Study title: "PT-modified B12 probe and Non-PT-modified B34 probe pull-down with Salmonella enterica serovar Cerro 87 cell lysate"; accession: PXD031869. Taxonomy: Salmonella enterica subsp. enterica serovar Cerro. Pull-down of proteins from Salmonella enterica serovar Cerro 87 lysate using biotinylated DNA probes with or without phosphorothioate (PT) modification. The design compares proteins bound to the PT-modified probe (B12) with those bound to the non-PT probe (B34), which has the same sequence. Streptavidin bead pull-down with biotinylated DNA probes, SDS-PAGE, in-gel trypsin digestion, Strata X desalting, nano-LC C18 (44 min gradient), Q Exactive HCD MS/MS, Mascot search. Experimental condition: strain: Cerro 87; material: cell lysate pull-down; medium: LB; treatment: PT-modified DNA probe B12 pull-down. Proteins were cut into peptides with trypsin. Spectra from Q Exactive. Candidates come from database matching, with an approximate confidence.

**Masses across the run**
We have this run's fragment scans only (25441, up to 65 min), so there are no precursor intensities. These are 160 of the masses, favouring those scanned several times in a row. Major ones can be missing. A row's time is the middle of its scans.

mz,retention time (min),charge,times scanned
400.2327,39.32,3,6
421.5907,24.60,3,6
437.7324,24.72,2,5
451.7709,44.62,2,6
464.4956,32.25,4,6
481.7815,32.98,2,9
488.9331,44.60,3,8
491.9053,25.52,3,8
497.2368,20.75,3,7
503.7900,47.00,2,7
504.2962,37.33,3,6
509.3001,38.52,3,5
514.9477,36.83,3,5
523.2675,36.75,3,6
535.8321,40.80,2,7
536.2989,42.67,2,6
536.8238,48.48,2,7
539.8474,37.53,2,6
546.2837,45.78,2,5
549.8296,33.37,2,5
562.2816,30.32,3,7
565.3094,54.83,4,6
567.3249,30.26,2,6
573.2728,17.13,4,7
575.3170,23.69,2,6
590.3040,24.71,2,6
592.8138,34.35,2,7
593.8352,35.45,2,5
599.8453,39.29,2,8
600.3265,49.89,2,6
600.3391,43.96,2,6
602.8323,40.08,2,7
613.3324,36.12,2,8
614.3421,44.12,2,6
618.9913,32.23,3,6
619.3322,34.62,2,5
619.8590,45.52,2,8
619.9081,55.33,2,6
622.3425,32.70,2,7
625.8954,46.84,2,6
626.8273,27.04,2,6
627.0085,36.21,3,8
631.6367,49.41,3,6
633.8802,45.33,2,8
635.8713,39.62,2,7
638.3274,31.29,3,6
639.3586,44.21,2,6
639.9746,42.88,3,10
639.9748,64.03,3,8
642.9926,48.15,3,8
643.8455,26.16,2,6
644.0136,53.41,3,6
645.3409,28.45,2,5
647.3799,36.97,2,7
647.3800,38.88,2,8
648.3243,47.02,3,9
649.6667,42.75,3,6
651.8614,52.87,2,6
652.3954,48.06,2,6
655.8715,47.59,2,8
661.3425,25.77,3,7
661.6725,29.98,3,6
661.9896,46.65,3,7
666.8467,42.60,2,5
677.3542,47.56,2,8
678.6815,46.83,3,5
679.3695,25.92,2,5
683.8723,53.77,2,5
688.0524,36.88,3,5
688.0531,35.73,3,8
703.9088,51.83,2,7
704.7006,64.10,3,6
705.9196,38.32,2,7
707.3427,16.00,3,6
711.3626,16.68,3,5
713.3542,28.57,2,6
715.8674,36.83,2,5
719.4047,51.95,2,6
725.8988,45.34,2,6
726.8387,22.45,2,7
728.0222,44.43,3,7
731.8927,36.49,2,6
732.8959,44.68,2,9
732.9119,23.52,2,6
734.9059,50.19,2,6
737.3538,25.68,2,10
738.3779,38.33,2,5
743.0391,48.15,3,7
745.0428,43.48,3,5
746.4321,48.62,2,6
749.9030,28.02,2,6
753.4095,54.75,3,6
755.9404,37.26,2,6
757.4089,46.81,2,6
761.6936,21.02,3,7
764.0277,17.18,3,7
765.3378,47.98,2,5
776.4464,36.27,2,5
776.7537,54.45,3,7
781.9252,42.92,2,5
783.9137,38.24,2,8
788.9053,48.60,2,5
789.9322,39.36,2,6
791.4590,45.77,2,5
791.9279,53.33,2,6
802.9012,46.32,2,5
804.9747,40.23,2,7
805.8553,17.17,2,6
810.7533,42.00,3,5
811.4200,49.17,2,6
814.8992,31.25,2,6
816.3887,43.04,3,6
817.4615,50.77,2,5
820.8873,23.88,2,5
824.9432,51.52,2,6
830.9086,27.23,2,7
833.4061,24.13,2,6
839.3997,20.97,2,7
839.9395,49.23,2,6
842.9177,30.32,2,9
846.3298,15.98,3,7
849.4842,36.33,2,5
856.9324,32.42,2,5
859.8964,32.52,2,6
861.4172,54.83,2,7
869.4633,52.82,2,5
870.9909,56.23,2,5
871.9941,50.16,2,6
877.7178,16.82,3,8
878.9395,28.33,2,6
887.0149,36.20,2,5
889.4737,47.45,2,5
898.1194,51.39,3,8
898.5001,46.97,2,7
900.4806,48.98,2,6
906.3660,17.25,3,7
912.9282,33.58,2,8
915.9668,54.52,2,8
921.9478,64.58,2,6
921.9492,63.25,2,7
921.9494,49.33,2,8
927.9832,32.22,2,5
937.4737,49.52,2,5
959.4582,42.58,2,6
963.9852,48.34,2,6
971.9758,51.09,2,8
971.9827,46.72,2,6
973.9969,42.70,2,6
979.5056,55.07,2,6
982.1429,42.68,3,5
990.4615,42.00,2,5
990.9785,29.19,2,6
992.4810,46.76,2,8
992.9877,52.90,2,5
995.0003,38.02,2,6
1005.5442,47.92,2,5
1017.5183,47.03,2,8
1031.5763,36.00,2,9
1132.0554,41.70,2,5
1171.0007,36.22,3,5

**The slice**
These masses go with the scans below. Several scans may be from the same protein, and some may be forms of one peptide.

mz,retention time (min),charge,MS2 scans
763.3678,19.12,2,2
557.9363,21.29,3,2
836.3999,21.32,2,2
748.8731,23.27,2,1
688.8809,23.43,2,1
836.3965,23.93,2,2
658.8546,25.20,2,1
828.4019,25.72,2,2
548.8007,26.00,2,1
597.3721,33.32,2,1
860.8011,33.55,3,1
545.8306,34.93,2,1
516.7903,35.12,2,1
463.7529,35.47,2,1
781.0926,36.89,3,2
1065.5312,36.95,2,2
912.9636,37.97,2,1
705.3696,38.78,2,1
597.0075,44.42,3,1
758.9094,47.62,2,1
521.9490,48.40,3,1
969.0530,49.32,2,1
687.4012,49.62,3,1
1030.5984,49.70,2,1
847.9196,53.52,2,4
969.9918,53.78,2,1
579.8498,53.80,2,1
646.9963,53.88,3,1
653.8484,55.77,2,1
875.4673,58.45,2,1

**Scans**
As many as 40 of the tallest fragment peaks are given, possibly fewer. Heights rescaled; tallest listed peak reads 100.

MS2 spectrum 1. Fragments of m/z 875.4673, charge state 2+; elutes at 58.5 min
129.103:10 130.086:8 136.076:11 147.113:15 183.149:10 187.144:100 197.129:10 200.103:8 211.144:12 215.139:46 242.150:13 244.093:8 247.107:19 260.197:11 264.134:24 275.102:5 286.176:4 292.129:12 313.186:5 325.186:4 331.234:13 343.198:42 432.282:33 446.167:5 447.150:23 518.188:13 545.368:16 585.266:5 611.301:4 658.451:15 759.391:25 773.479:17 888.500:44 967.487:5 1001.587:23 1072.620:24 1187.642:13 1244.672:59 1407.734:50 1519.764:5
Assignments: y1 +K 147.113, y2 +I 260.197, y3 +A 331.234, y4 +T 432.282, y5 +L 545.368, y6 +L 658.451, y7 +D 773.479, y8 +D 888.500, y9 +L 1001.587, y10 +A 1072.620, y11 +D 1187.642, y12 +G 1244.672, y13 +Y 1407.734, b2 +TL 215.139, b3 +Q 343.198, y1-H2O 129.103, y1-NH3 130.086, y14-H2O++ 759.391, b2-H2O 197.129, b3-H2O 325.186, a2 187.144, internal LQ 242.150, internal GDA 244.093, internal QY-CO 264.134, internal LTA 286.176, internal QY 292.129, immonium Y 136.076
Candidate peptides:
- TLQYGDALDDLLTAIK (confident)
From: Dihydroorotate dehydrogenase (quinone) (pyrD, P25468)

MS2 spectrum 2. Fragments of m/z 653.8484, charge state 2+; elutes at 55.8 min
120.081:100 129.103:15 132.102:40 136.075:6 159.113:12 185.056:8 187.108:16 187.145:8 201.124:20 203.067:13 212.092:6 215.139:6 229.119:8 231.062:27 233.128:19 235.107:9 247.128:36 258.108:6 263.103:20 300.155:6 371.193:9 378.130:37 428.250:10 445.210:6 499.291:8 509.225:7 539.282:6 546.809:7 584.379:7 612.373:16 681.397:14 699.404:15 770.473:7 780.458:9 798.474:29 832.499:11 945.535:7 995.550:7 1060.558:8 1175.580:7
Assignments: y1 +L 132.102, y2 +D 247.128, y4 +FD 509.225, b4 428.250, b5 +A 499.291, b6 +L 612.373, b7 +S 699.404, b8 +V 798.474, b9 +F 945.535, b10 +D 1060.558, y2-H2O 229.119, b7-H2O 681.397, b8-H2O 780.458, a6 584.379, a8 770.473, internal SV-CO 159.113, internal SV 187.108, internal LS 201.124, internal DD-CO 203.067, internal DD 231.062, internal FD-CO 235.107, internal ADA 258.108, internal FD 263.103, internal LAD 300.155, internal LADA 371.193, internal FDD 378.130, immonium F 120.081
Candidate peptides:
- KLADALSVFDDL (confident)
From: DNA repair protein RadA (radA, P24517)

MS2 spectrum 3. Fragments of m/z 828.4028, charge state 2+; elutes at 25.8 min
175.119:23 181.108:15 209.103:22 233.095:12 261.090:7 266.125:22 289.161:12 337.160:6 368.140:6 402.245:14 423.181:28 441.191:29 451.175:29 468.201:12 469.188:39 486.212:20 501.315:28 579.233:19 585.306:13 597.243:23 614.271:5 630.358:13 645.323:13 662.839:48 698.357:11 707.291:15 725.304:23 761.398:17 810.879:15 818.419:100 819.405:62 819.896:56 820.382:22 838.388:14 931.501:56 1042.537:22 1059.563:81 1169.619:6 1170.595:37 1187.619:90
Assignments: y1 +R 175.119, y2 +N 289.161, y3 +L 402.245, y4 +V 501.315, y5 +E 630.358, y6 +M 761.398, y7 +G 818.419, y8 +I 931.501, y9 +Q 1059.563, y10 +Q 1187.619, y11++ +H 662.839, y12++ +A 698.357, b2 +EM 261.090, b4 +AH 469.188, b5 +Q 597.243, b6 +Q 725.304, b7 +I 838.388, y9-NH3 1042.537, y10-H2O 1169.619, y10-NH3 1170.595, y10-H2O++ 585.306, b4-H2O 451.175, b5-H2O 579.233, b6-H2O 707.291, b7-H2O 820.382, a2 233.095, a4 441.191, p-H2O++ 819.405, p-NH3++ 819.896, internal AH-CO 181.108, internal AH 209.103, internal HQ 266.125, internal AHQ 337.160, internal MAHQ 468.201
Candidate peptides:
- EMAHQQIGMEVLNR (confident)
From: Translation initiation factor IF-3 (infC, P33321)

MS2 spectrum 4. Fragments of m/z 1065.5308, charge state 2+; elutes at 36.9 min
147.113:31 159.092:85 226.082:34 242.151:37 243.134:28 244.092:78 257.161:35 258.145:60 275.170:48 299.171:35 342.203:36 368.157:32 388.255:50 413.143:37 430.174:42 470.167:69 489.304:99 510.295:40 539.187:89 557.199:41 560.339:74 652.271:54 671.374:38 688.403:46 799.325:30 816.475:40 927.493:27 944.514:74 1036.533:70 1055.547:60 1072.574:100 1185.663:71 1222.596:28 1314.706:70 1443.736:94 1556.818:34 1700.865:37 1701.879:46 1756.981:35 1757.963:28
Assignments: y1 +K 147.113, y2 +Q 275.170, y3 +L 388.255, y4 +T 489.304, y5 +A 560.339, y6 +Q 688.403, y8 +QQ 944.514, y9 +Q 1072.574, y10 +I 1185.663, y11 +E 1314.706, y12 +E 1443.736, y13 +L 1556.818, y15 +GS 1700.865, b2 +QD 244.092, b3 +W 430.174, y2-H2O 257.161, y2-NH3 258.145, y6-NH3 671.374, y8-NH3 927.493, y9-NH3 1055.547, b2-H2O 226.082, b3-NH3 413.143, b4-NH3 470.167, b5-NH3 557.199, b7-NH3 799.325, internal IQ 242.151, internal LE 243.134, immonium W 159.092, y15 isotope 1701.879
Candidate peptides:
- QDWGSLEEIQQQQATLQK (confident)
From: DNA phosphorothioation protein DptC (dptC, E2D677)

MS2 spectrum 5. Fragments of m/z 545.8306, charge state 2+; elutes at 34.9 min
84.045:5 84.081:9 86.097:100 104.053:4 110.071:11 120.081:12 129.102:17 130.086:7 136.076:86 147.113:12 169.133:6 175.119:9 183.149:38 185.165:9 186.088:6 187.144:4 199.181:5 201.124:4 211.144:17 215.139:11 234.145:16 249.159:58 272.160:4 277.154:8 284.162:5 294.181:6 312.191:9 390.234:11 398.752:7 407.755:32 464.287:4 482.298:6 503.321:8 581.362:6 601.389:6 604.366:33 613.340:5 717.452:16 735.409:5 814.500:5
Assignments: no ion series assigned
Candidate peptides: no confident match

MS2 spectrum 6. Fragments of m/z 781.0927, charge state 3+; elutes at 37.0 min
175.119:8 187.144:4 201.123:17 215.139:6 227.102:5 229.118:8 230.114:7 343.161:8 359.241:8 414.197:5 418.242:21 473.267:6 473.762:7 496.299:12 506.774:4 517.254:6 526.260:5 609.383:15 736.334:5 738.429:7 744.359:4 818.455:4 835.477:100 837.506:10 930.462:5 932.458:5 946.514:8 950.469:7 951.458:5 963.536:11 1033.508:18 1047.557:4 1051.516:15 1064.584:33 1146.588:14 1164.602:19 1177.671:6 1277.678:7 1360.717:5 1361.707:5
Assignments: y1 +R 175.119, y3 +AI 359.241, y4 +H 496.299, y5 +L 609.383, y6 +E 738.429, y7 +P 835.477, y7++ 418.242, y8 +Q 963.536, y9 +T 1064.584, y10 +I 1177.671, b2 +DL 229.118, b3 +N 343.161, b4 +A 414.197, b7 +QGH 736.334, b9 +TI 950.469, b10 +T 1051.516, b10++ 526.260, b11 +L 1164.602, b12 +I 1277.678, y7-NH3 818.455, y8-NH3 946.514, y8-H2O++ 473.267, y8-NH3++ 473.762, y9-NH3 1047.557, b9-H2O 932.458, b10-H2O 1033.508, b10-H2O++ 517.254, b11-H2O 1146.588, b13-H2O 1360.717, b13-NH3 1361.707, a2 201.123, internal TI-CO 187.144, internal TI 215.139, internal PE 227.102, internal TQ 230.114
Candidate peptides:
- DLNAQGHTITLITQPELHAIR (confident)
From: DNA phosphorothioation protein DptC (dptC, E2D677)

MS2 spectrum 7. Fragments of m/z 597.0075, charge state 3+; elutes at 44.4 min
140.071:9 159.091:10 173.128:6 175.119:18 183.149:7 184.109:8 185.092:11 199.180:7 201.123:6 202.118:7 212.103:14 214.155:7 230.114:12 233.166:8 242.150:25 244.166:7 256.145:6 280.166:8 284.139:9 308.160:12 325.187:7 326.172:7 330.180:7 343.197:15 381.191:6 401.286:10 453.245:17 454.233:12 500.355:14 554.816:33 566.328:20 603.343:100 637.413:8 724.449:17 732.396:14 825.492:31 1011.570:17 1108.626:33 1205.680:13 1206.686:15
Assignments: y1 +R 175.119, y3 +II 401.286, y4 +V 500.355, y5 +H 637.413, y6 +S 724.449, y7 +T 825.492, y8 +W 1011.570, y9 +P 1108.626, y9++ 554.816, y10 +P 1205.680, y10++ 603.343, b2 +QT 230.114, b3 +L 343.197, b2-H2O 212.103, b3-H2O 325.187, b3-NH3 326.172, b4-H2O 453.245, b4-NH3 454.233, b5-H2O 566.328, a2 202.118, internal LQ-CO 214.155, internal LQ 242.150, internal PW-CO 256.145, internal PW 284.139, internal PPW 381.191, immonium W 159.091, y10 isotope 1206.686
Candidate peptides:
- QTLQLPPWTSHVIIR (confident)
From: Replication restart protein PriA (priA, A0A2T9Q570)

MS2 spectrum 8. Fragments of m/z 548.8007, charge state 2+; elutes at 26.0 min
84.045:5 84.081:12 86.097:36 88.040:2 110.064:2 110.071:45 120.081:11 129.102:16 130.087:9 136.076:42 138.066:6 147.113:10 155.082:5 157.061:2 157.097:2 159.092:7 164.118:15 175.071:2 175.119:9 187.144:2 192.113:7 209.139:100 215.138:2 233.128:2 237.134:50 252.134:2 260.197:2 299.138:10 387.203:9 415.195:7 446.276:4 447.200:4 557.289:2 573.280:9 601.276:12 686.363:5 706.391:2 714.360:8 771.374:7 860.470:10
Assignments: y1 +K 147.113, y2 +L 260.197, y3 +W 446.276, y5 +PY 706.391, y7 +PG 860.470, b2 +HV 237.134, y1-H2O 129.102, y1-NH3 130.087, a2 209.139, internal PG 155.082, internal PGP 252.134, internal PGPY 415.195, internal PYW 447.200, internal PGPYW 601.276, internal PGPYWL 714.360, immonium K-NH3 84.081, immonium L/I 86.097, immonium H 110.071, immonium Y 136.076, immonium W 159.092
Candidate peptides:
- HVPGPYWLK (confident)
From: DNA phosphorothioation protein DptC (dptC, E2D677)

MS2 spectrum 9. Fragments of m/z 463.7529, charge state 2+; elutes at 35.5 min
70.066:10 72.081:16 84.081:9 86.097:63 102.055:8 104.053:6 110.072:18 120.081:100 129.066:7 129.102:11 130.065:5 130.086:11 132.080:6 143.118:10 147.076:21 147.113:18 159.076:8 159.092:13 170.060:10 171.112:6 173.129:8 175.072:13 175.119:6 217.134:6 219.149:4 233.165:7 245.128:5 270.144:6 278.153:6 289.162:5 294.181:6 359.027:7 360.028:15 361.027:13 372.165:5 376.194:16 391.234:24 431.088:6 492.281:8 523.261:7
Assignments: y1 +K 147.113, y2 +F 294.181, y3 +P 391.234, y4 +T 492.281, b2 +SS 175.072, y1-H2O 129.102, y1-NH3 130.086, b3-H2O 270.144, a2 147.076, internal PF-CO 217.134, internal PF 245.128, immonium P 70.066, immonium K-NH3 84.081, immonium L/I 86.097, immonium F 120.081
Candidate peptides:
- SSLFTPFK (confident)
From: Replication restart protein PriA (priA, A0A2T9Q570)
Probable co-eluting peptide: YAHVTFFFSGGR, charge 3, m/z 463.56; its peaks: y1 175.119, y3 289.162, b3 372.165, y4 376.194, y5 523.261

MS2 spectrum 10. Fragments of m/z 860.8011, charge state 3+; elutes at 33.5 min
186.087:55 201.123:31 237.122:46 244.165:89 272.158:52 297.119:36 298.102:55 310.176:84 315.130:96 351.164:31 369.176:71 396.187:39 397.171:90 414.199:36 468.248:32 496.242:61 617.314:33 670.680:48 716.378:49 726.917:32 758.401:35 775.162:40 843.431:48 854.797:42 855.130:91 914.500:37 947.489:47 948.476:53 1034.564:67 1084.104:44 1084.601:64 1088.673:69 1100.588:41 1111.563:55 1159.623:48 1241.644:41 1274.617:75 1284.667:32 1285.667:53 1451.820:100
Assignments: y2 +YK 310.176, y9 1088.673, y12 +PEH 1451.820, y17++ 1034.564, y18++ +V 1084.104, b2 +QG 186.087, b3 +E 315.130, b4 +V 414.199, b3-H2O 297.119, b3-NH3 298.102, b4-H2O 396.187, b4-NH3 397.171, b5-NH3 496.242, b10-H2O 1111.563, b15-NH3++ 843.431, p-H2O+++ 854.797, p-NH3+++ 855.130, y18++ isotope 1084.601
Candidate peptides:
- QGEVVLQTHHPEHPLLQTLLYK (probable)
From: Replication restart protein PriA (priA, A0A2T9Q570)

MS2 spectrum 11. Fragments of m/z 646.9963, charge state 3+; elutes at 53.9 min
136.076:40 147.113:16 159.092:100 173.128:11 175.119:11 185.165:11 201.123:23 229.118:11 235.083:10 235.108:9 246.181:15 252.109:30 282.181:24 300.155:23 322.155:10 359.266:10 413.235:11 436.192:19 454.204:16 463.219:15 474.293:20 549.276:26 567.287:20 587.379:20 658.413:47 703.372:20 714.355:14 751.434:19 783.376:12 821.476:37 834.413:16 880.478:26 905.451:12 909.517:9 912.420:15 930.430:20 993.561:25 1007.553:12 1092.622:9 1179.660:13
Assignments: y1 +R 175.119, y6 703.372, y7 +M 834.413, y8 +A 905.451, y10-H2O++ 567.287, b7-NH3 714.355
Candidate peptides:
- FGAVNELGVFAMTEQGLR (possible)
From: DNA repair protein RadA (radA, P24517), if the peptide is right
Probable co-eluting peptide: NHTTIFSEWYALDLVK, charge 3, m/z 646.33; its peaks: y1 147.113, y2 246.181, b2 252.109, y3 359.266, b4 454.204, y4 474.293, y5 587.379, y6 658.413, y7 821.476, b8 930.430, y8 1007.553

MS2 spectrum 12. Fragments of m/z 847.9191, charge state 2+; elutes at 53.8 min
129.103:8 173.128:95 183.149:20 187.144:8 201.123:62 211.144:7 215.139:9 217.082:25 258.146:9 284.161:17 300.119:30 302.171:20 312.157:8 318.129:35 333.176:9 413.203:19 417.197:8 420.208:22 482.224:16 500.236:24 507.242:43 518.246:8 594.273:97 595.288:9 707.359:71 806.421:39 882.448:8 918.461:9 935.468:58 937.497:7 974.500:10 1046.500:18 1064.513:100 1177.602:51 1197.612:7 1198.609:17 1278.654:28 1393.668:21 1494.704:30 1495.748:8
Assignments: y3 +GEK 333.176, y4 +S 420.208, y5 +S 507.242, y6 +S 594.273, y7 +L 707.359, y8 +V 806.421, y9 +E 935.468, y10 +E 1064.513, y11 +L 1177.602, y12 +T 1278.654, y13 +D 1393.668, y14 +T 1494.704, b2 +SL 201.123, b3 +T 302.171, b4 +D 417.197, b5 +T 518.246, y1-H2O 129.103, y2-H2O 258.146, y10-H2O 1046.500, b3-H2O 284.161, b5-H2O 500.236, a2 173.128, internal LT-CO 187.144, internal LT 215.139, internal TD 217.082, internal TDT-H2O 300.119, internal TDT 318.129
Candidate peptides:
- SLTDTLEEVLSSSGEK (confident)
From: DUF883 domain-containing protein (A6E75_18575, A0A2T9QB86)

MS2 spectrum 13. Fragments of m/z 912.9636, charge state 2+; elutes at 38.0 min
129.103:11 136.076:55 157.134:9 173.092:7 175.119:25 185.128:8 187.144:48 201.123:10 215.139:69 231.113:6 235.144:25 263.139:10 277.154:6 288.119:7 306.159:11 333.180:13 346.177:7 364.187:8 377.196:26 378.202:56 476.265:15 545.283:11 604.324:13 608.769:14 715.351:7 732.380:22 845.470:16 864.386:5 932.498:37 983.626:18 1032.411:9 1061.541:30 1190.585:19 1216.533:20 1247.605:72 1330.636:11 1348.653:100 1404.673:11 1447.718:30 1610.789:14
Assignments: y1 +R 175.119, y2 +M 306.159, y3 +A 377.196, y4 +V 476.265, y5 +Q 604.324, y6 +Q 732.380, y7 +L 845.470, y8 +S 932.498, y9 +E 1061.541, y10 +E 1190.585, y11 +G 1247.605, y12 +T 1348.653, y13 +V 1447.718, y14 +Y 1610.789, b2 +TL 215.139, b3 +Y 378.202, y6-NH3 715.351, y12-H2O 1330.636, a2 187.144, internal VT 201.123, internal YV-CO 235.144, internal YV 263.139, internal LY 277.154, internal TGE 288.119, internal YVT-H2O 346.177, internal YVT 364.187, immonium Y 136.076
Candidate peptides:
- TLYVTGEESLQQVAMR (confident)
From: DNA repair protein RadA (radA, P24517)

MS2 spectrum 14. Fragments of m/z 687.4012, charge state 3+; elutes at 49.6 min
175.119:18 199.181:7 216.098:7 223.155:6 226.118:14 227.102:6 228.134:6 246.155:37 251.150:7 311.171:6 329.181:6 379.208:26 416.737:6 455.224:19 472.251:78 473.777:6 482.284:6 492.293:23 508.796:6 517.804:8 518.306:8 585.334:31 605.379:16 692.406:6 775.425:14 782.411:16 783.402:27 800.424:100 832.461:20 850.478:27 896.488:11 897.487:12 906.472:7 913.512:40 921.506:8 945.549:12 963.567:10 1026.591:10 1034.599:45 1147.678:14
Assignments: y1 +R 175.119, y2 +A 246.155, y4 +PE 472.251, y5 +L 585.334, y7 +NT 800.424, y8 +I 913.512, y9 +L 1026.591, b3 +LQH 379.208, b4 +I 492.293, b5 +I 605.379, b6 +S 692.406, b8 +GT 850.478, b9 +L 963.567, b9++ 482.284, b10 +A 1034.599, b10++ 517.804, b11 +L 1147.678, y4-NH3 455.224, y7-H2O 782.411, y7-NH3 783.402, y8-NH3 896.488, b8-H2O 832.461, b8-H2O++ 416.737, b9-H2O 945.549, b9-NH3++ 473.777, b10-H2O++ 508.796, internal NT 216.098, internal HI-CO 223.155, internal PE 227.102, internal IN 228.134, internal HI 251.150, internal INT-H2O 311.171, internal INT 329.181, b10++ isotope 518.306, y8-NH3 isotope 897.487
Candidate peptides:
- LQHIISGTLALINTLPEAR (confident)
From: Replication restart protein PriA (priA, A0A2T9Q570)

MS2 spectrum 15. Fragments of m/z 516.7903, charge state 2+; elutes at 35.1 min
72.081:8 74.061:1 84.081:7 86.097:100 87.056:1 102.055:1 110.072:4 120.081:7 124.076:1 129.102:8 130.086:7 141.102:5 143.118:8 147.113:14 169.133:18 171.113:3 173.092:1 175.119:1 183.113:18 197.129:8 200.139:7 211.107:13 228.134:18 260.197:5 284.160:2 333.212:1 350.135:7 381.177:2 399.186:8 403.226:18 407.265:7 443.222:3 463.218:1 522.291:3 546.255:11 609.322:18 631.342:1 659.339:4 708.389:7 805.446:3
Assignments: y1 +K 147.113, y2 +I 260.197, y3 +F 407.265, y4 +D 522.291, y5 +S 609.322, y6 +V 708.389, y7 +P 805.446, y7++ 403.226, b2 +IN 228.134, y1-H2O 129.102, y1-NH3 130.086, b2-NH3 211.107, a2 200.139, internal PV-CO 169.133, internal PV 197.129, internal PVS 284.160, internal SDF 350.135, internal PVSD 399.186, internal SDFI 463.218, internal PVSDF 546.255, internal PVSDFI 659.339, immonium V 72.081, immonium K-NH3 84.081, immonium L/I 86.097, immonium N 87.056, immonium F 120.081
Candidate peptides:
- INPVSDFIK (confident)
From: DNA phosphorothioation protein DptC (dptC, E2D677)

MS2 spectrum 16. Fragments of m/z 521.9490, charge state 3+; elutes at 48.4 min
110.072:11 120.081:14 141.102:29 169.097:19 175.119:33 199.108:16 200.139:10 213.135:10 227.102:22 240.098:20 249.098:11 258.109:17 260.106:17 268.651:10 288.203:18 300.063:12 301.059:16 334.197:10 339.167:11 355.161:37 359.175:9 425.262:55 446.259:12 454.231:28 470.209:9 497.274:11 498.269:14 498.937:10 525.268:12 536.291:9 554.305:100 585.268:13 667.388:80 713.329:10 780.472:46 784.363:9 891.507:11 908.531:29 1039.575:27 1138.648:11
Assignments: y1 +R 175.119, y2 +L 288.203, y3 +H 425.262, y3++ 213.135, y4 +E 554.305, y5 +I 667.388, y5++ 334.197, y6 +L 780.472, y7 +Q 908.531, y8 +M 1039.575, y9 +V 1138.648, y12+++ +PEQ 498.269, b2 +AP 169.097, b5 +EQV 525.268, b7 +MQ 784.363, y4-H2O 536.291, y4-H2O++ 268.651, y7-NH3 891.507, y7-NH3++ 446.259, a2 141.102, a5 497.274, internal PE-CO 199.108, internal PE 227.102, internal EQ-H2O 240.098, internal EQ 258.109, internal MQ 260.106, internal PEQ 355.161, internal QVM 359.175, internal PEQV 454.231, internal PEQVM 585.268, internal PEQVMQ 713.329, immonium H 110.072
Candidate peptides:
- APEQVMQLIEHLR (confident)
From: Hydrogenase maturation factor (hypD, A0A2T9Q6M8)

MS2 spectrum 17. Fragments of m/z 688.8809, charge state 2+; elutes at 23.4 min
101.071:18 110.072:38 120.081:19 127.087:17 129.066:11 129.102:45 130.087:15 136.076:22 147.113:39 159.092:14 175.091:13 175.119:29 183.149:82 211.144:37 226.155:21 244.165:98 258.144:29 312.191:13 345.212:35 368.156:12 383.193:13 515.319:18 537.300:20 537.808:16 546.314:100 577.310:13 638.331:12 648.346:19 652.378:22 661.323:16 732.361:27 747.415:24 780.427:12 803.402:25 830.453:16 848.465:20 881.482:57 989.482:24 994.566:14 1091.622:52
Assignments: y1 +K 147.113, y2 +P 244.165, y3 +T 345.212, y5 +AV 515.319, y6 +H 652.378, y8 +TQ 881.482, y9 +I 994.566, y10 +P 1091.622, y10++ 546.314, b4 383.193, y1-H2O 129.102, y1-NH3 130.087, y2-H2O 226.155, a3 258.144, internal LP-CO 183.149, internal LP 211.144, internal PIT 312.191, internal PITQH 577.310, internal PITQHA 648.346, immonium Q 101.071, immonium H 110.072
Candidate peptides:
- N[Deamidated]GLPITQHAVTPK (probable)
From: DNA phosphorothioation protein DptC (dptC, E2D677)

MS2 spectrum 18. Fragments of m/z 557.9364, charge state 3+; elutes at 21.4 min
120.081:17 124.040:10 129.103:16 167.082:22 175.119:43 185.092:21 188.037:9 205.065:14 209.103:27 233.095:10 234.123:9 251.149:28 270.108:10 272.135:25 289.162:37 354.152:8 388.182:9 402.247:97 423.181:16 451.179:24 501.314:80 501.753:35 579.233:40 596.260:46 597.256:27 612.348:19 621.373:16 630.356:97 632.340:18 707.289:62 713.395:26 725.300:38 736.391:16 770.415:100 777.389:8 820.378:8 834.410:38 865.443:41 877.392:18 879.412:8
Compared with scan 3, the neutral mass is about 16.00 Da heavier. Recurring here: that scan's b5, b6, y1, y2, y3, y4 and y5. Shifted by that mass: that scan's y6 to 777.389, y7 to 834.410.
Assignments: y1 +R 175.119, y2 +N 289.162, y3 +L 402.247, y4 +V 501.314, y5 +E 630.356, y6 +M[Oxidation] 777.389, y7 +G 834.410, b5 597.256, b6 +Q 725.300, y2-NH3 272.135, y5-H2O 612.348, y6-CH4SO 713.395, y7-CH4SO 770.415, b4-H2O 451.179, b5-H2O 579.233, b6-H2O 707.289, b6-H2O++ 354.152, b7-H2O 820.378, b8-H2O 877.392, a2 233.095, internal GM[Oxidation] 205.065, internal AH 209.103
Candidate peptides:
- EMAHQQIGM[Oxidation]EVLNR (confident)
From: Translation initiation factor IF-3 (infC, P33321)

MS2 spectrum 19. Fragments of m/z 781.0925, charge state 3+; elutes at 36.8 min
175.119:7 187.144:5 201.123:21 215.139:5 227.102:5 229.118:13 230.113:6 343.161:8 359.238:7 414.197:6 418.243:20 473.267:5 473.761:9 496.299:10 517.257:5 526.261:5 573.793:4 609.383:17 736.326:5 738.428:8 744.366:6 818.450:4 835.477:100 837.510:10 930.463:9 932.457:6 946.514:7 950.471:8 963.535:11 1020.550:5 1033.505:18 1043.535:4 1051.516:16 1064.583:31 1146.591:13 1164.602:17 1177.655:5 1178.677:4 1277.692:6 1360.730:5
Same precursor as scan 6 and at about the same time. The peaks in common include scan 6's y3, y4, y5, y6, y7, y7++, y8 and y9.
Assignments: y1 +R 175.119, y3 +AI 359.238, y4 +H 496.299, y5 +L 609.383, y6 +E 738.428, y7 +P 835.477, y7++ 418.243, y8 +Q 963.535, y9 +T 1064.583, b2 +DL 229.118, b3 +N 343.161, b4 +A 414.197, b9 950.471, b10 +T 1051.516, b10++ 526.261, b11 +L 1164.602, b12 +I 1277.692, y7-NH3 818.450, y8-NH3 946.514, y8-H2O++ 473.267, y8-NH3++ 473.761, b9-H2O 932.457, b10-H2O 1033.505, b10-H2O++ 517.257, b11-H2O 1146.591, b11-H2O++ 573.793, b13-H2O 1360.730, a2 201.123, internal TI-CO 187.144, internal TI 215.139, internal PE 227.102, internal TQ 230.113
Candidate peptides:
- DLNAQGHTITLITQPELHAIR (confident)
From: DNA phosphorothioation protein DptC (dptC, E2D677)

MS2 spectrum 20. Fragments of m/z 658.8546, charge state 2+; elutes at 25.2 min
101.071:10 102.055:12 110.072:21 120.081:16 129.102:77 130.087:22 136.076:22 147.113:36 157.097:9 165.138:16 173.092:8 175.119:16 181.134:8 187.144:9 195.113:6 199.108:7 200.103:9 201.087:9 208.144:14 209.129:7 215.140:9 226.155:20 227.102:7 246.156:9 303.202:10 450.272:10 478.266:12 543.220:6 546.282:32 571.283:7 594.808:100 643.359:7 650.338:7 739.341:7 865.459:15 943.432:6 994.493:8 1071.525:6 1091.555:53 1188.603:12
Assignments: y1 +K 147.113, y3 +GV 303.202, y4 +F 450.272, y8 865.459, y9 +E 994.493, y10 +P 1091.555, y10++ 546.282, y11 +P 1188.603, y11++ 594.808, b2 +KP 226.155, b10 1071.525, y1-H2O 129.102, y1-NH3 130.087, b2-H2O 208.144, b2-NH3 209.129, p-NH3++ 650.338, internal GV 157.097, internal PP 195.113, internal PE-CO 199.108, internal PE 227.102, internal PEGMQ 543.220, immonium Q 101.071, immonium E 102.055, immonium F 120.081
Candidate peptides:
- KPPEGMQVFGVK (confident)
From: a variant or close relative of DNA repair protein RadA (radA, P24517)

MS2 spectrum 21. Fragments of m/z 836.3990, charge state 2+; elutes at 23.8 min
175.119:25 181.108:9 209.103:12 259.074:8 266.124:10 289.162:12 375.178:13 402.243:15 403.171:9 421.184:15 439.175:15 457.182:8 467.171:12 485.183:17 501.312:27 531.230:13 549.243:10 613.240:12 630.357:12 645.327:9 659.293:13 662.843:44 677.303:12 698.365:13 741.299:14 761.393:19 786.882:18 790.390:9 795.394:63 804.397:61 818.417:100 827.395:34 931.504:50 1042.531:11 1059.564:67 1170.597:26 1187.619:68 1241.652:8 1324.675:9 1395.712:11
Same neutral mass as scan 18, at another charge, but 2 min later. A modification may sit on another residue here, which would move the fragments between the two sites. The peaks in common include scan 18's y1, y2, y3, y4 and y5.
Assignments: y1 +R 175.119, y2 +N 289.162, y3 +L 402.243, y4 +V 501.312, y5 +E 630.357, y6 +M 761.393, y7 +G 818.417, y8 +I 931.504, y9 +Q 1059.564, y10 +Q 1187.619, y11 +H 1324.675, y11++ 662.843, y12 +A 1395.712, y12++ 698.365, b4 485.183, b5 +Q 613.240, b6 +Q 741.299, y9-NH3 1042.531, y10-NH3 1170.597, b2-H2O 259.074, b4-CH4SO 421.184, b4-H2O 467.171, b5-CH4SO 549.243, b6-CH4SO 677.303, b7-CH4SO 790.390, p-CH4SO++ 804.397, p-H2O++ 827.395, internal AH-CO 181.108, internal AH 209.103, internal HQ 266.124
Candidate peptides:
- EM[Oxidation]AHQQIGMEVLNR (confident)
From: Translation initiation factor IF-3 (infC, P33321)

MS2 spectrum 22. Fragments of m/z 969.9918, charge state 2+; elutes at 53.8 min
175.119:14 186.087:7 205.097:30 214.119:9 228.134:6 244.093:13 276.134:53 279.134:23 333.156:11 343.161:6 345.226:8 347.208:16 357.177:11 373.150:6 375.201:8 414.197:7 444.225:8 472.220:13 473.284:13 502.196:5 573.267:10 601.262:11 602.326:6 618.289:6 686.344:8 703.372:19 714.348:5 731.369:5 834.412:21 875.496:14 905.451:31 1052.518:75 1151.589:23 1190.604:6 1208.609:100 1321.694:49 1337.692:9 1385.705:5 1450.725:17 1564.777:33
Assignments: y1 +R 175.119, y3 +GL 345.226, y4 +Q 473.284, y5 +E 602.326, y6 +T 703.372, y7 +M 834.412, y8 +A 905.451, y9 +F 1052.518, y10 +V 1151.589, y11 +G 1208.609, y12 +L 1321.694, y13 +E 1450.725, y14 +N 1564.777, b2 +FG 205.097, b3 +A 276.134, b4 +V 375.201, b6 +NE 618.289, b7 +L 731.369, y6-NH3 686.344, y11-H2O 1190.604, b5-NH3 472.220, b6-NH3 601.262, b7-NH3 714.348, a4 347.208, internal QG 186.087, internal VN 214.119, internal GAV 228.134, internal NE 244.093, internal VNE 343.161, internal NEL 357.177, internal AVNE 414.197
Candidate peptides:
- FGAVNELGVFAMTEQGLR (confident)
From: DNA repair protein RadA (radA, P24517)

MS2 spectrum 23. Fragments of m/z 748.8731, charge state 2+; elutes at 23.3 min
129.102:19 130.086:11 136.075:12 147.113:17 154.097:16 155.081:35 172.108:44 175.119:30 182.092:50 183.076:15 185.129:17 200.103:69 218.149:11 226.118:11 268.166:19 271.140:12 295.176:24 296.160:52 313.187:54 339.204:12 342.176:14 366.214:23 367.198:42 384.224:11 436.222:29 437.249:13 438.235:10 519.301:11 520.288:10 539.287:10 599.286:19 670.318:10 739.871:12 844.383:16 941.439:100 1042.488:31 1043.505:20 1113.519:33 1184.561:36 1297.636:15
Assignments: no ion series assigned
Candidate peptides: not identified

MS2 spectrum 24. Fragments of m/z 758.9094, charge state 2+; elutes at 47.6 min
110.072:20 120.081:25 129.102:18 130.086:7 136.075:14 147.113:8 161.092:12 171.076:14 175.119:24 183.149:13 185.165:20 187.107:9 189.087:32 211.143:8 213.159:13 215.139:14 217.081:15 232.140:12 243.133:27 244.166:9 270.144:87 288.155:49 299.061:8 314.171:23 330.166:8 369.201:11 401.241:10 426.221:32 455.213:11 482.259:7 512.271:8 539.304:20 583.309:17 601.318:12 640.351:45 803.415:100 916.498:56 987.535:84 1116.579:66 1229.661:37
Assignments: y1 +R 175.119, y2 +G 232.140, y3 +H 369.201, y4 +G 426.221, y5 +L 539.304, y6 +T 640.351, y7 +Y 803.415, y8 +I 916.498, y9 +A 987.535, y10 +E 1116.579, y11 +L 1229.661, b2 +TS 189.087, b3 +V 288.155, b4 +L 401.241, b6 +EA 601.318, b2-H2O 171.076, b3-H2O 270.144, b5-H2O 512.271, b6-H2O 583.309, a2 161.092, internal VL-CO 185.165, internal SV 187.107, internal VL 213.159, internal TL 215.139, internal LE 243.133, internal LEA 314.171, immonium H 110.072, immonium Y 136.075
Candidate peptides:
- TSVLEAIYTLGHGR (confident)
From: DNA replication and repair protein RecF (recF, P24900)

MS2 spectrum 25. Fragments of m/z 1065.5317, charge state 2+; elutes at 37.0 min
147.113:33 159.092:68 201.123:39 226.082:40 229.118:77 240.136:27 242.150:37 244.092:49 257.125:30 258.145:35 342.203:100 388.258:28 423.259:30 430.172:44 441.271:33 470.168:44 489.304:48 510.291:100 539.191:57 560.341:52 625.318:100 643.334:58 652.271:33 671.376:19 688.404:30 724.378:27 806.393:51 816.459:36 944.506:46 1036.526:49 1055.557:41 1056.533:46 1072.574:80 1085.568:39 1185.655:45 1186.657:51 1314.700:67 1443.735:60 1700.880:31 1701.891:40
The same precursor as scan 4 and at about the same time. Recurring here: scan 4's y4, y5, y6, y9, y10, y11, y12 and y15.
Assignments: y1 +K 147.113, y3 +LQ 388.258, y4 +T 489.304, y5 +A 560.341, y6 +Q 688.404, y7 +Q 816.459, y9 +QQ 1072.574, y10 +I 1185.655, y11 +E 1314.700, y12 +E 1443.735, y15 +GSL 1700.880, b2 +QD 244.092, b3 +W 430.172, y2-NH3 258.145, y6-NH3 671.376, y9-NH3 1055.557, b2-H2O 226.082, b4-NH3 470.168, internal SL 201.123, internal IQ 242.150, internal QQ 257.125, immonium W 159.092, y10 isotope 1186.657, y15 isotope 1701.891
Candidate peptides:
- QDWGSLEEIQQQQATLQK (confident)
From: DNA phosphorothioation protein DptC (dptC, E2D677)

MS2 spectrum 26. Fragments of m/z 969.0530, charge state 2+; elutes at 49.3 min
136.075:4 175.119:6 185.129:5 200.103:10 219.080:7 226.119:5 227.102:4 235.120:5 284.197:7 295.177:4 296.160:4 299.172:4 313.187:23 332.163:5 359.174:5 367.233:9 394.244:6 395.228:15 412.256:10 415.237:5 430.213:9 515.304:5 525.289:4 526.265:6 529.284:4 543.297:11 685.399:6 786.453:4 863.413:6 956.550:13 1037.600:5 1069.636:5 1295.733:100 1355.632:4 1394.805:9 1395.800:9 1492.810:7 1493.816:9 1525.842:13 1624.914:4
Assignments: y1 +R 175.119, y6 685.399, y7 +T 786.453, y9 +GL 956.550, y10 +I 1069.636, y12 +PE 1295.733, y13 +V 1394.805, y14 +M 1525.842, y15 +V 1624.914, b2 +QA 200.103, b3 +L 313.187, b4 +V 412.256, b5 +M 543.297, b3-H2O 295.177, b3-NH3 296.160, b4-H2O 394.244, b4-NH3 395.228, b5-H2O 525.289, b5-NH3 526.265, a5 515.304, internal AL 185.129, internal PQ 226.119, internal PE 227.102, internal ALV 284.197, internal ALVM 415.237, y13 isotope 1395.800
Candidate peptides:
- QALVMVPEIGLTPQTIAR (probable)
From: Replication restart protein PriA (priA, A0A2T9Q570)

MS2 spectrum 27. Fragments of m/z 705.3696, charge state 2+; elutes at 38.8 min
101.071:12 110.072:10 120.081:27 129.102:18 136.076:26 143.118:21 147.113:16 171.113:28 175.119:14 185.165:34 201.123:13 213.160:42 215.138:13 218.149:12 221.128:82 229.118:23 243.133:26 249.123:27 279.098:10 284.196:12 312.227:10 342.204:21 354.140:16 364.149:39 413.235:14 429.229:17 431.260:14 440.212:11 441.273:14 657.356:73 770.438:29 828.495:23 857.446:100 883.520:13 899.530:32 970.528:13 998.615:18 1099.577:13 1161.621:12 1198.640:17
Assignments: y1 +K 147.113, y2 +A 218.149, y5 +GGV 431.260, y7 +PE 657.356, y8 +L 770.438, y9 +L 883.520, y11 +DY 1161.621, b2 +TF 249.123, b3 +D 364.149, y1-H2O 129.102, y2-NH3 201.123, a2 221.128, internal PEGGV 440.212, immonium F 120.081, immonium Y 136.076
Candidate peptides:
- TFDYLLPEGGVAK (confident)
From: Replication restart protein PriA (priA, A0A2T9Q570)
Probable co-eluting peptide: IVVELPGIQDTAR, charge 2, m/z 705.90; its peaks: y1 175.119, b2 213.160, b3 312.227, b4 441.273, y8 857.446, y9 970.528, y10 1099.577, y11 1198.640

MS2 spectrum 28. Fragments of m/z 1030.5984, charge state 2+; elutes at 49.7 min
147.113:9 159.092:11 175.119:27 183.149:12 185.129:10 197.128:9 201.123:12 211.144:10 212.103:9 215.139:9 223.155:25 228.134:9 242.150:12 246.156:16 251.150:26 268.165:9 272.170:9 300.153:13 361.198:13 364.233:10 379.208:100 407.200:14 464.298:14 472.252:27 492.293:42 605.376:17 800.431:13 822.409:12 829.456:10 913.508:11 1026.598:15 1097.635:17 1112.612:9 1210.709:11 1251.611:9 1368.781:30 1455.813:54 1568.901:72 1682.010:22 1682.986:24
The same neutral mass as scan 14, in a different charge state and at about the same time. The peaks in common include that scan's b4, b5, y1, y2, y4, y7, y8 and y9.
Assignments: y1 +R 175.119, y2 +A 246.156, y4 +PE 472.252, y7 +NTL 800.431, y8 +I 913.508, y9 +L 1026.598, y10 +A 1097.635, y11 +L 1210.709, y13 +GT 1368.781, y14 +S 1455.813, y15 +I 1568.901, b2 +LQ 242.150, b3 +H 379.208, b4 +I 492.293, b5 +I 605.376, b3-H2O 361.198, a4 464.298, internal LP-CO 183.149, internal LA 185.129, internal TL-H2O 197.128, internal IS 201.123, internal LP 211.144, internal TL 215.139, internal HI-CO 223.155, internal IN 228.134, internal HI 251.150, internal HII 364.233
Candidate peptides:
- LQHIISGTLALINTLPEAR (confident)
From: Replication restart protein PriA (priA, A0A2T9Q570)

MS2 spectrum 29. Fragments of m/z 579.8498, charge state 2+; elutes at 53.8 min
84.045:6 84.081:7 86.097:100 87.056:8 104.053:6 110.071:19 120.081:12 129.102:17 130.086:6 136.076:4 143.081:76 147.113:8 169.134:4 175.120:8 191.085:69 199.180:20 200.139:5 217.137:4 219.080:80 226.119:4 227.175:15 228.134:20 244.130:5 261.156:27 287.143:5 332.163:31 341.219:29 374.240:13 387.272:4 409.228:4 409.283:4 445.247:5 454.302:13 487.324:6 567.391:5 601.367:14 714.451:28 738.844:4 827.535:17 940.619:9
Assignments: y1 +K 147.113, y2 +N 261.156, y3 +L 374.240, y4 +L 487.324, y5 +N 601.367, y6 +L 714.451, y7 +L 827.535, y8 +L 940.619, b2 +SM 219.080, b3 +L 332.163, b4 +L 445.247, y1-H2O 129.102, y1-NH3 130.086, y2-NH3 244.130, a2 191.085, internal LL-CO 199.180, internal LN-CO 200.139, internal LL 227.175, internal LN 228.134, internal LLN 341.219, internal LLLN 454.302, immonium K-NH3 84.081, immonium L/I 86.097, immonium N 87.056, immonium M 104.053
Candidate peptides:
- SMLLLNLLNK (confident)
From: Transcription antitermination protein RfaH (rfaH, A0A2T9Q4H0)

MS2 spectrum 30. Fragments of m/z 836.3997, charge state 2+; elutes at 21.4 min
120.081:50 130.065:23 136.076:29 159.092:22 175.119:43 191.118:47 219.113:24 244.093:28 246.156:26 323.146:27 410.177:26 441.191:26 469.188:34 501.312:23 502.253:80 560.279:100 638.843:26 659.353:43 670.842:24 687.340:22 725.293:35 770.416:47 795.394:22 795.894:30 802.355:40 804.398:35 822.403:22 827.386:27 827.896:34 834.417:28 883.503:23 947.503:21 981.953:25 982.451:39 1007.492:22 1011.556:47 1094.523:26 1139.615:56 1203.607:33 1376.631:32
The same neutral mass as scan 18, in a different charge state and at about the same time. The peaks in common include that scan's y1, y4 and y7.
Assignments: y1 +R 175.119, y4 +VLN 501.312, y7 +GM[Oxidation]E 834.417, y8 +I 947.503, y10 +QQ 1203.607, y11++ +H 670.842, b4 469.188, y7-CH4SO 770.416, y8-CH4SO 883.503, y9-CH4SO 1011.556, y10-CH4SO 1139.615, y11-CH4SO++ 638.843, a4 441.191, p-CH4SO++ 804.398, p-H2O++ 827.386, p-NH3++ 827.896
Candidate peptides:
- EMAHQQIGM[Oxidation]EVLNR (probable)
From: Translation initiation factor IF-3 (infC, P33321)

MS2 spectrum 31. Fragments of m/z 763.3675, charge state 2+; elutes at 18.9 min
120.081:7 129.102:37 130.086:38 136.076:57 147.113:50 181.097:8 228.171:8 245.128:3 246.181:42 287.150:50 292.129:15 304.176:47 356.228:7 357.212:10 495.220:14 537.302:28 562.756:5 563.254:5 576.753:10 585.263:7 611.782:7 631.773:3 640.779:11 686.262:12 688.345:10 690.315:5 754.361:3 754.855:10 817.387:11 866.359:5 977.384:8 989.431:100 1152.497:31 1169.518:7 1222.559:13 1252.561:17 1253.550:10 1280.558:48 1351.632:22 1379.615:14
Assignments: no ion series assigned
Candidate peptides: unknown

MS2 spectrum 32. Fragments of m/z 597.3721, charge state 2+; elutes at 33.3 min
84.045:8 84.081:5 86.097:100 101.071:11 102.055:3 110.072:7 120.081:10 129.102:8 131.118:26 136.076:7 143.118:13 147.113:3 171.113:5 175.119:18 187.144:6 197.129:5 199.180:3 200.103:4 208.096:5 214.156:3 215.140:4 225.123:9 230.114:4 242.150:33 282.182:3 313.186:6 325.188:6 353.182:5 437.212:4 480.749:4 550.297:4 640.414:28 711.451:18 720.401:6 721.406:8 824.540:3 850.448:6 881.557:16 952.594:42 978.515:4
Assignments: y1 +R 175.119, y6 640.414, y7 +A 711.451, y8 +L 824.540, y9 +G 881.557, y10 +A 952.594, b2 +LQ 242.150, b3 +A 313.186, b2-NH3 225.123, b4-NH3 353.182, a2 214.156, internal GL-CO 143.118, internal GL 171.113, internal QA 200.103, internal LAP 282.182, immonium Q-NH3 84.045, immonium L/I 86.097, immonium Q 101.071
Candidate peptides:
- LQAGLAPALIAR (confident)
From: Replication restart protein PriA (priA, A0A2T9Q570)

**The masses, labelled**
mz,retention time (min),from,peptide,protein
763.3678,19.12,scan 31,unassigned,-
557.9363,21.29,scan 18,EMAHQQIGM[Oxidation]EVLNR,infC
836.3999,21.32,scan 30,EMAHQQIGM[Oxidation]EVLNR,infC
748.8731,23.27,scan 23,unassigned,-
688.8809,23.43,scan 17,N[Deamidated]GLPITQHAVTPK,dptC
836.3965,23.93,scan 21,EM[Oxidation]AHQQIGMEVLNR,infC
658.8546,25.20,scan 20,KPPEGMQVFGVK,a variant or close relative of radA
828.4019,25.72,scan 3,EMAHQQIGMEVLNR,infC
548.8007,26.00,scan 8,HVPGPYWLK,dptC
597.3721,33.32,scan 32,LQAGLAPALIAR,priA
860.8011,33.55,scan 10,QGEVVLQTHHPEHPLLQTLLYK,priA
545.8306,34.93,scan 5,unassigned,-
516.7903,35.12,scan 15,INPVSDFIK,dptC
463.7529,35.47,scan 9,SSLFTPFK,priA
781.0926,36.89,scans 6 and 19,DLNAQGHTITLITQPELHAIR,dptC
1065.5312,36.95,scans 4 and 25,QDWGSLEEIQQQQATLQK,dptC
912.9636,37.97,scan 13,TLYVTGEESLQQVAMR,radA
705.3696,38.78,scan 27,TFDYLLPEGGVAK,priA
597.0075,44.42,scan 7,QTLQLPPWTSHVIIR,priA
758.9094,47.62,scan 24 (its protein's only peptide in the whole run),TSVLEAIYTLGHGR,recF (rests on one peptide)
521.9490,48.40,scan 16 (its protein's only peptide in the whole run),APEQVMQLIEHLR,hypD (rests on one peptide)
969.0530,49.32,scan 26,QALVMVPEIGLTPQTIAR,priA
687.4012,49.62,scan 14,LQHIISGTLALINTLPEAR,priA
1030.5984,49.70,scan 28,LQHIISGTLALINTLPEAR,priA
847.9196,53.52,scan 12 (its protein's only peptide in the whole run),SLTDTLEEVLSSSGEK,DUF883 domain-containing protein (A0A2T9QB86) (rests on one peptide)
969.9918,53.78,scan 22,FGAVNELGVFAMTEQGLR,radA
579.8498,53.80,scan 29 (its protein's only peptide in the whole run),SMLLLNLLNK,rfaH (rests on one peptide)
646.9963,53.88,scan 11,FGAVNELGVFAMTEQGLR (uncertain),"radA, if the peptide is right"
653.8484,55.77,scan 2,KLADALSVFDDL,radA
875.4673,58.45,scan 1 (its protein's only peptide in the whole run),TLQYGDALDDLLTAIK,pyrD (rests on one peptide)

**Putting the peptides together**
- Scans 2, 13, 20 and 22: 4 peptides of DNA repair protein RadA (radA, P24517) or of its close relatives. Scan 11 may belong here too.
- Scans 4, 6, 8, 15, 17, 19 and 25: 5 peptides of DNA phosphorothioation protein DptC (dptC, E2D677). These scans cover residues 110-122, 152-160, 352-360, 375-395 and 484-501 of its 544 residues.
- Scans 7, 9, 10, 14, 26, 27, 28 and 32: 7 peptides of Replication restart protein PriA (priA, A0A2T9Q570). These scans cover residues 15-27, 247-264, 305-312, 399-410, 591-612, 626-640 and 701-719 of its 732 residues.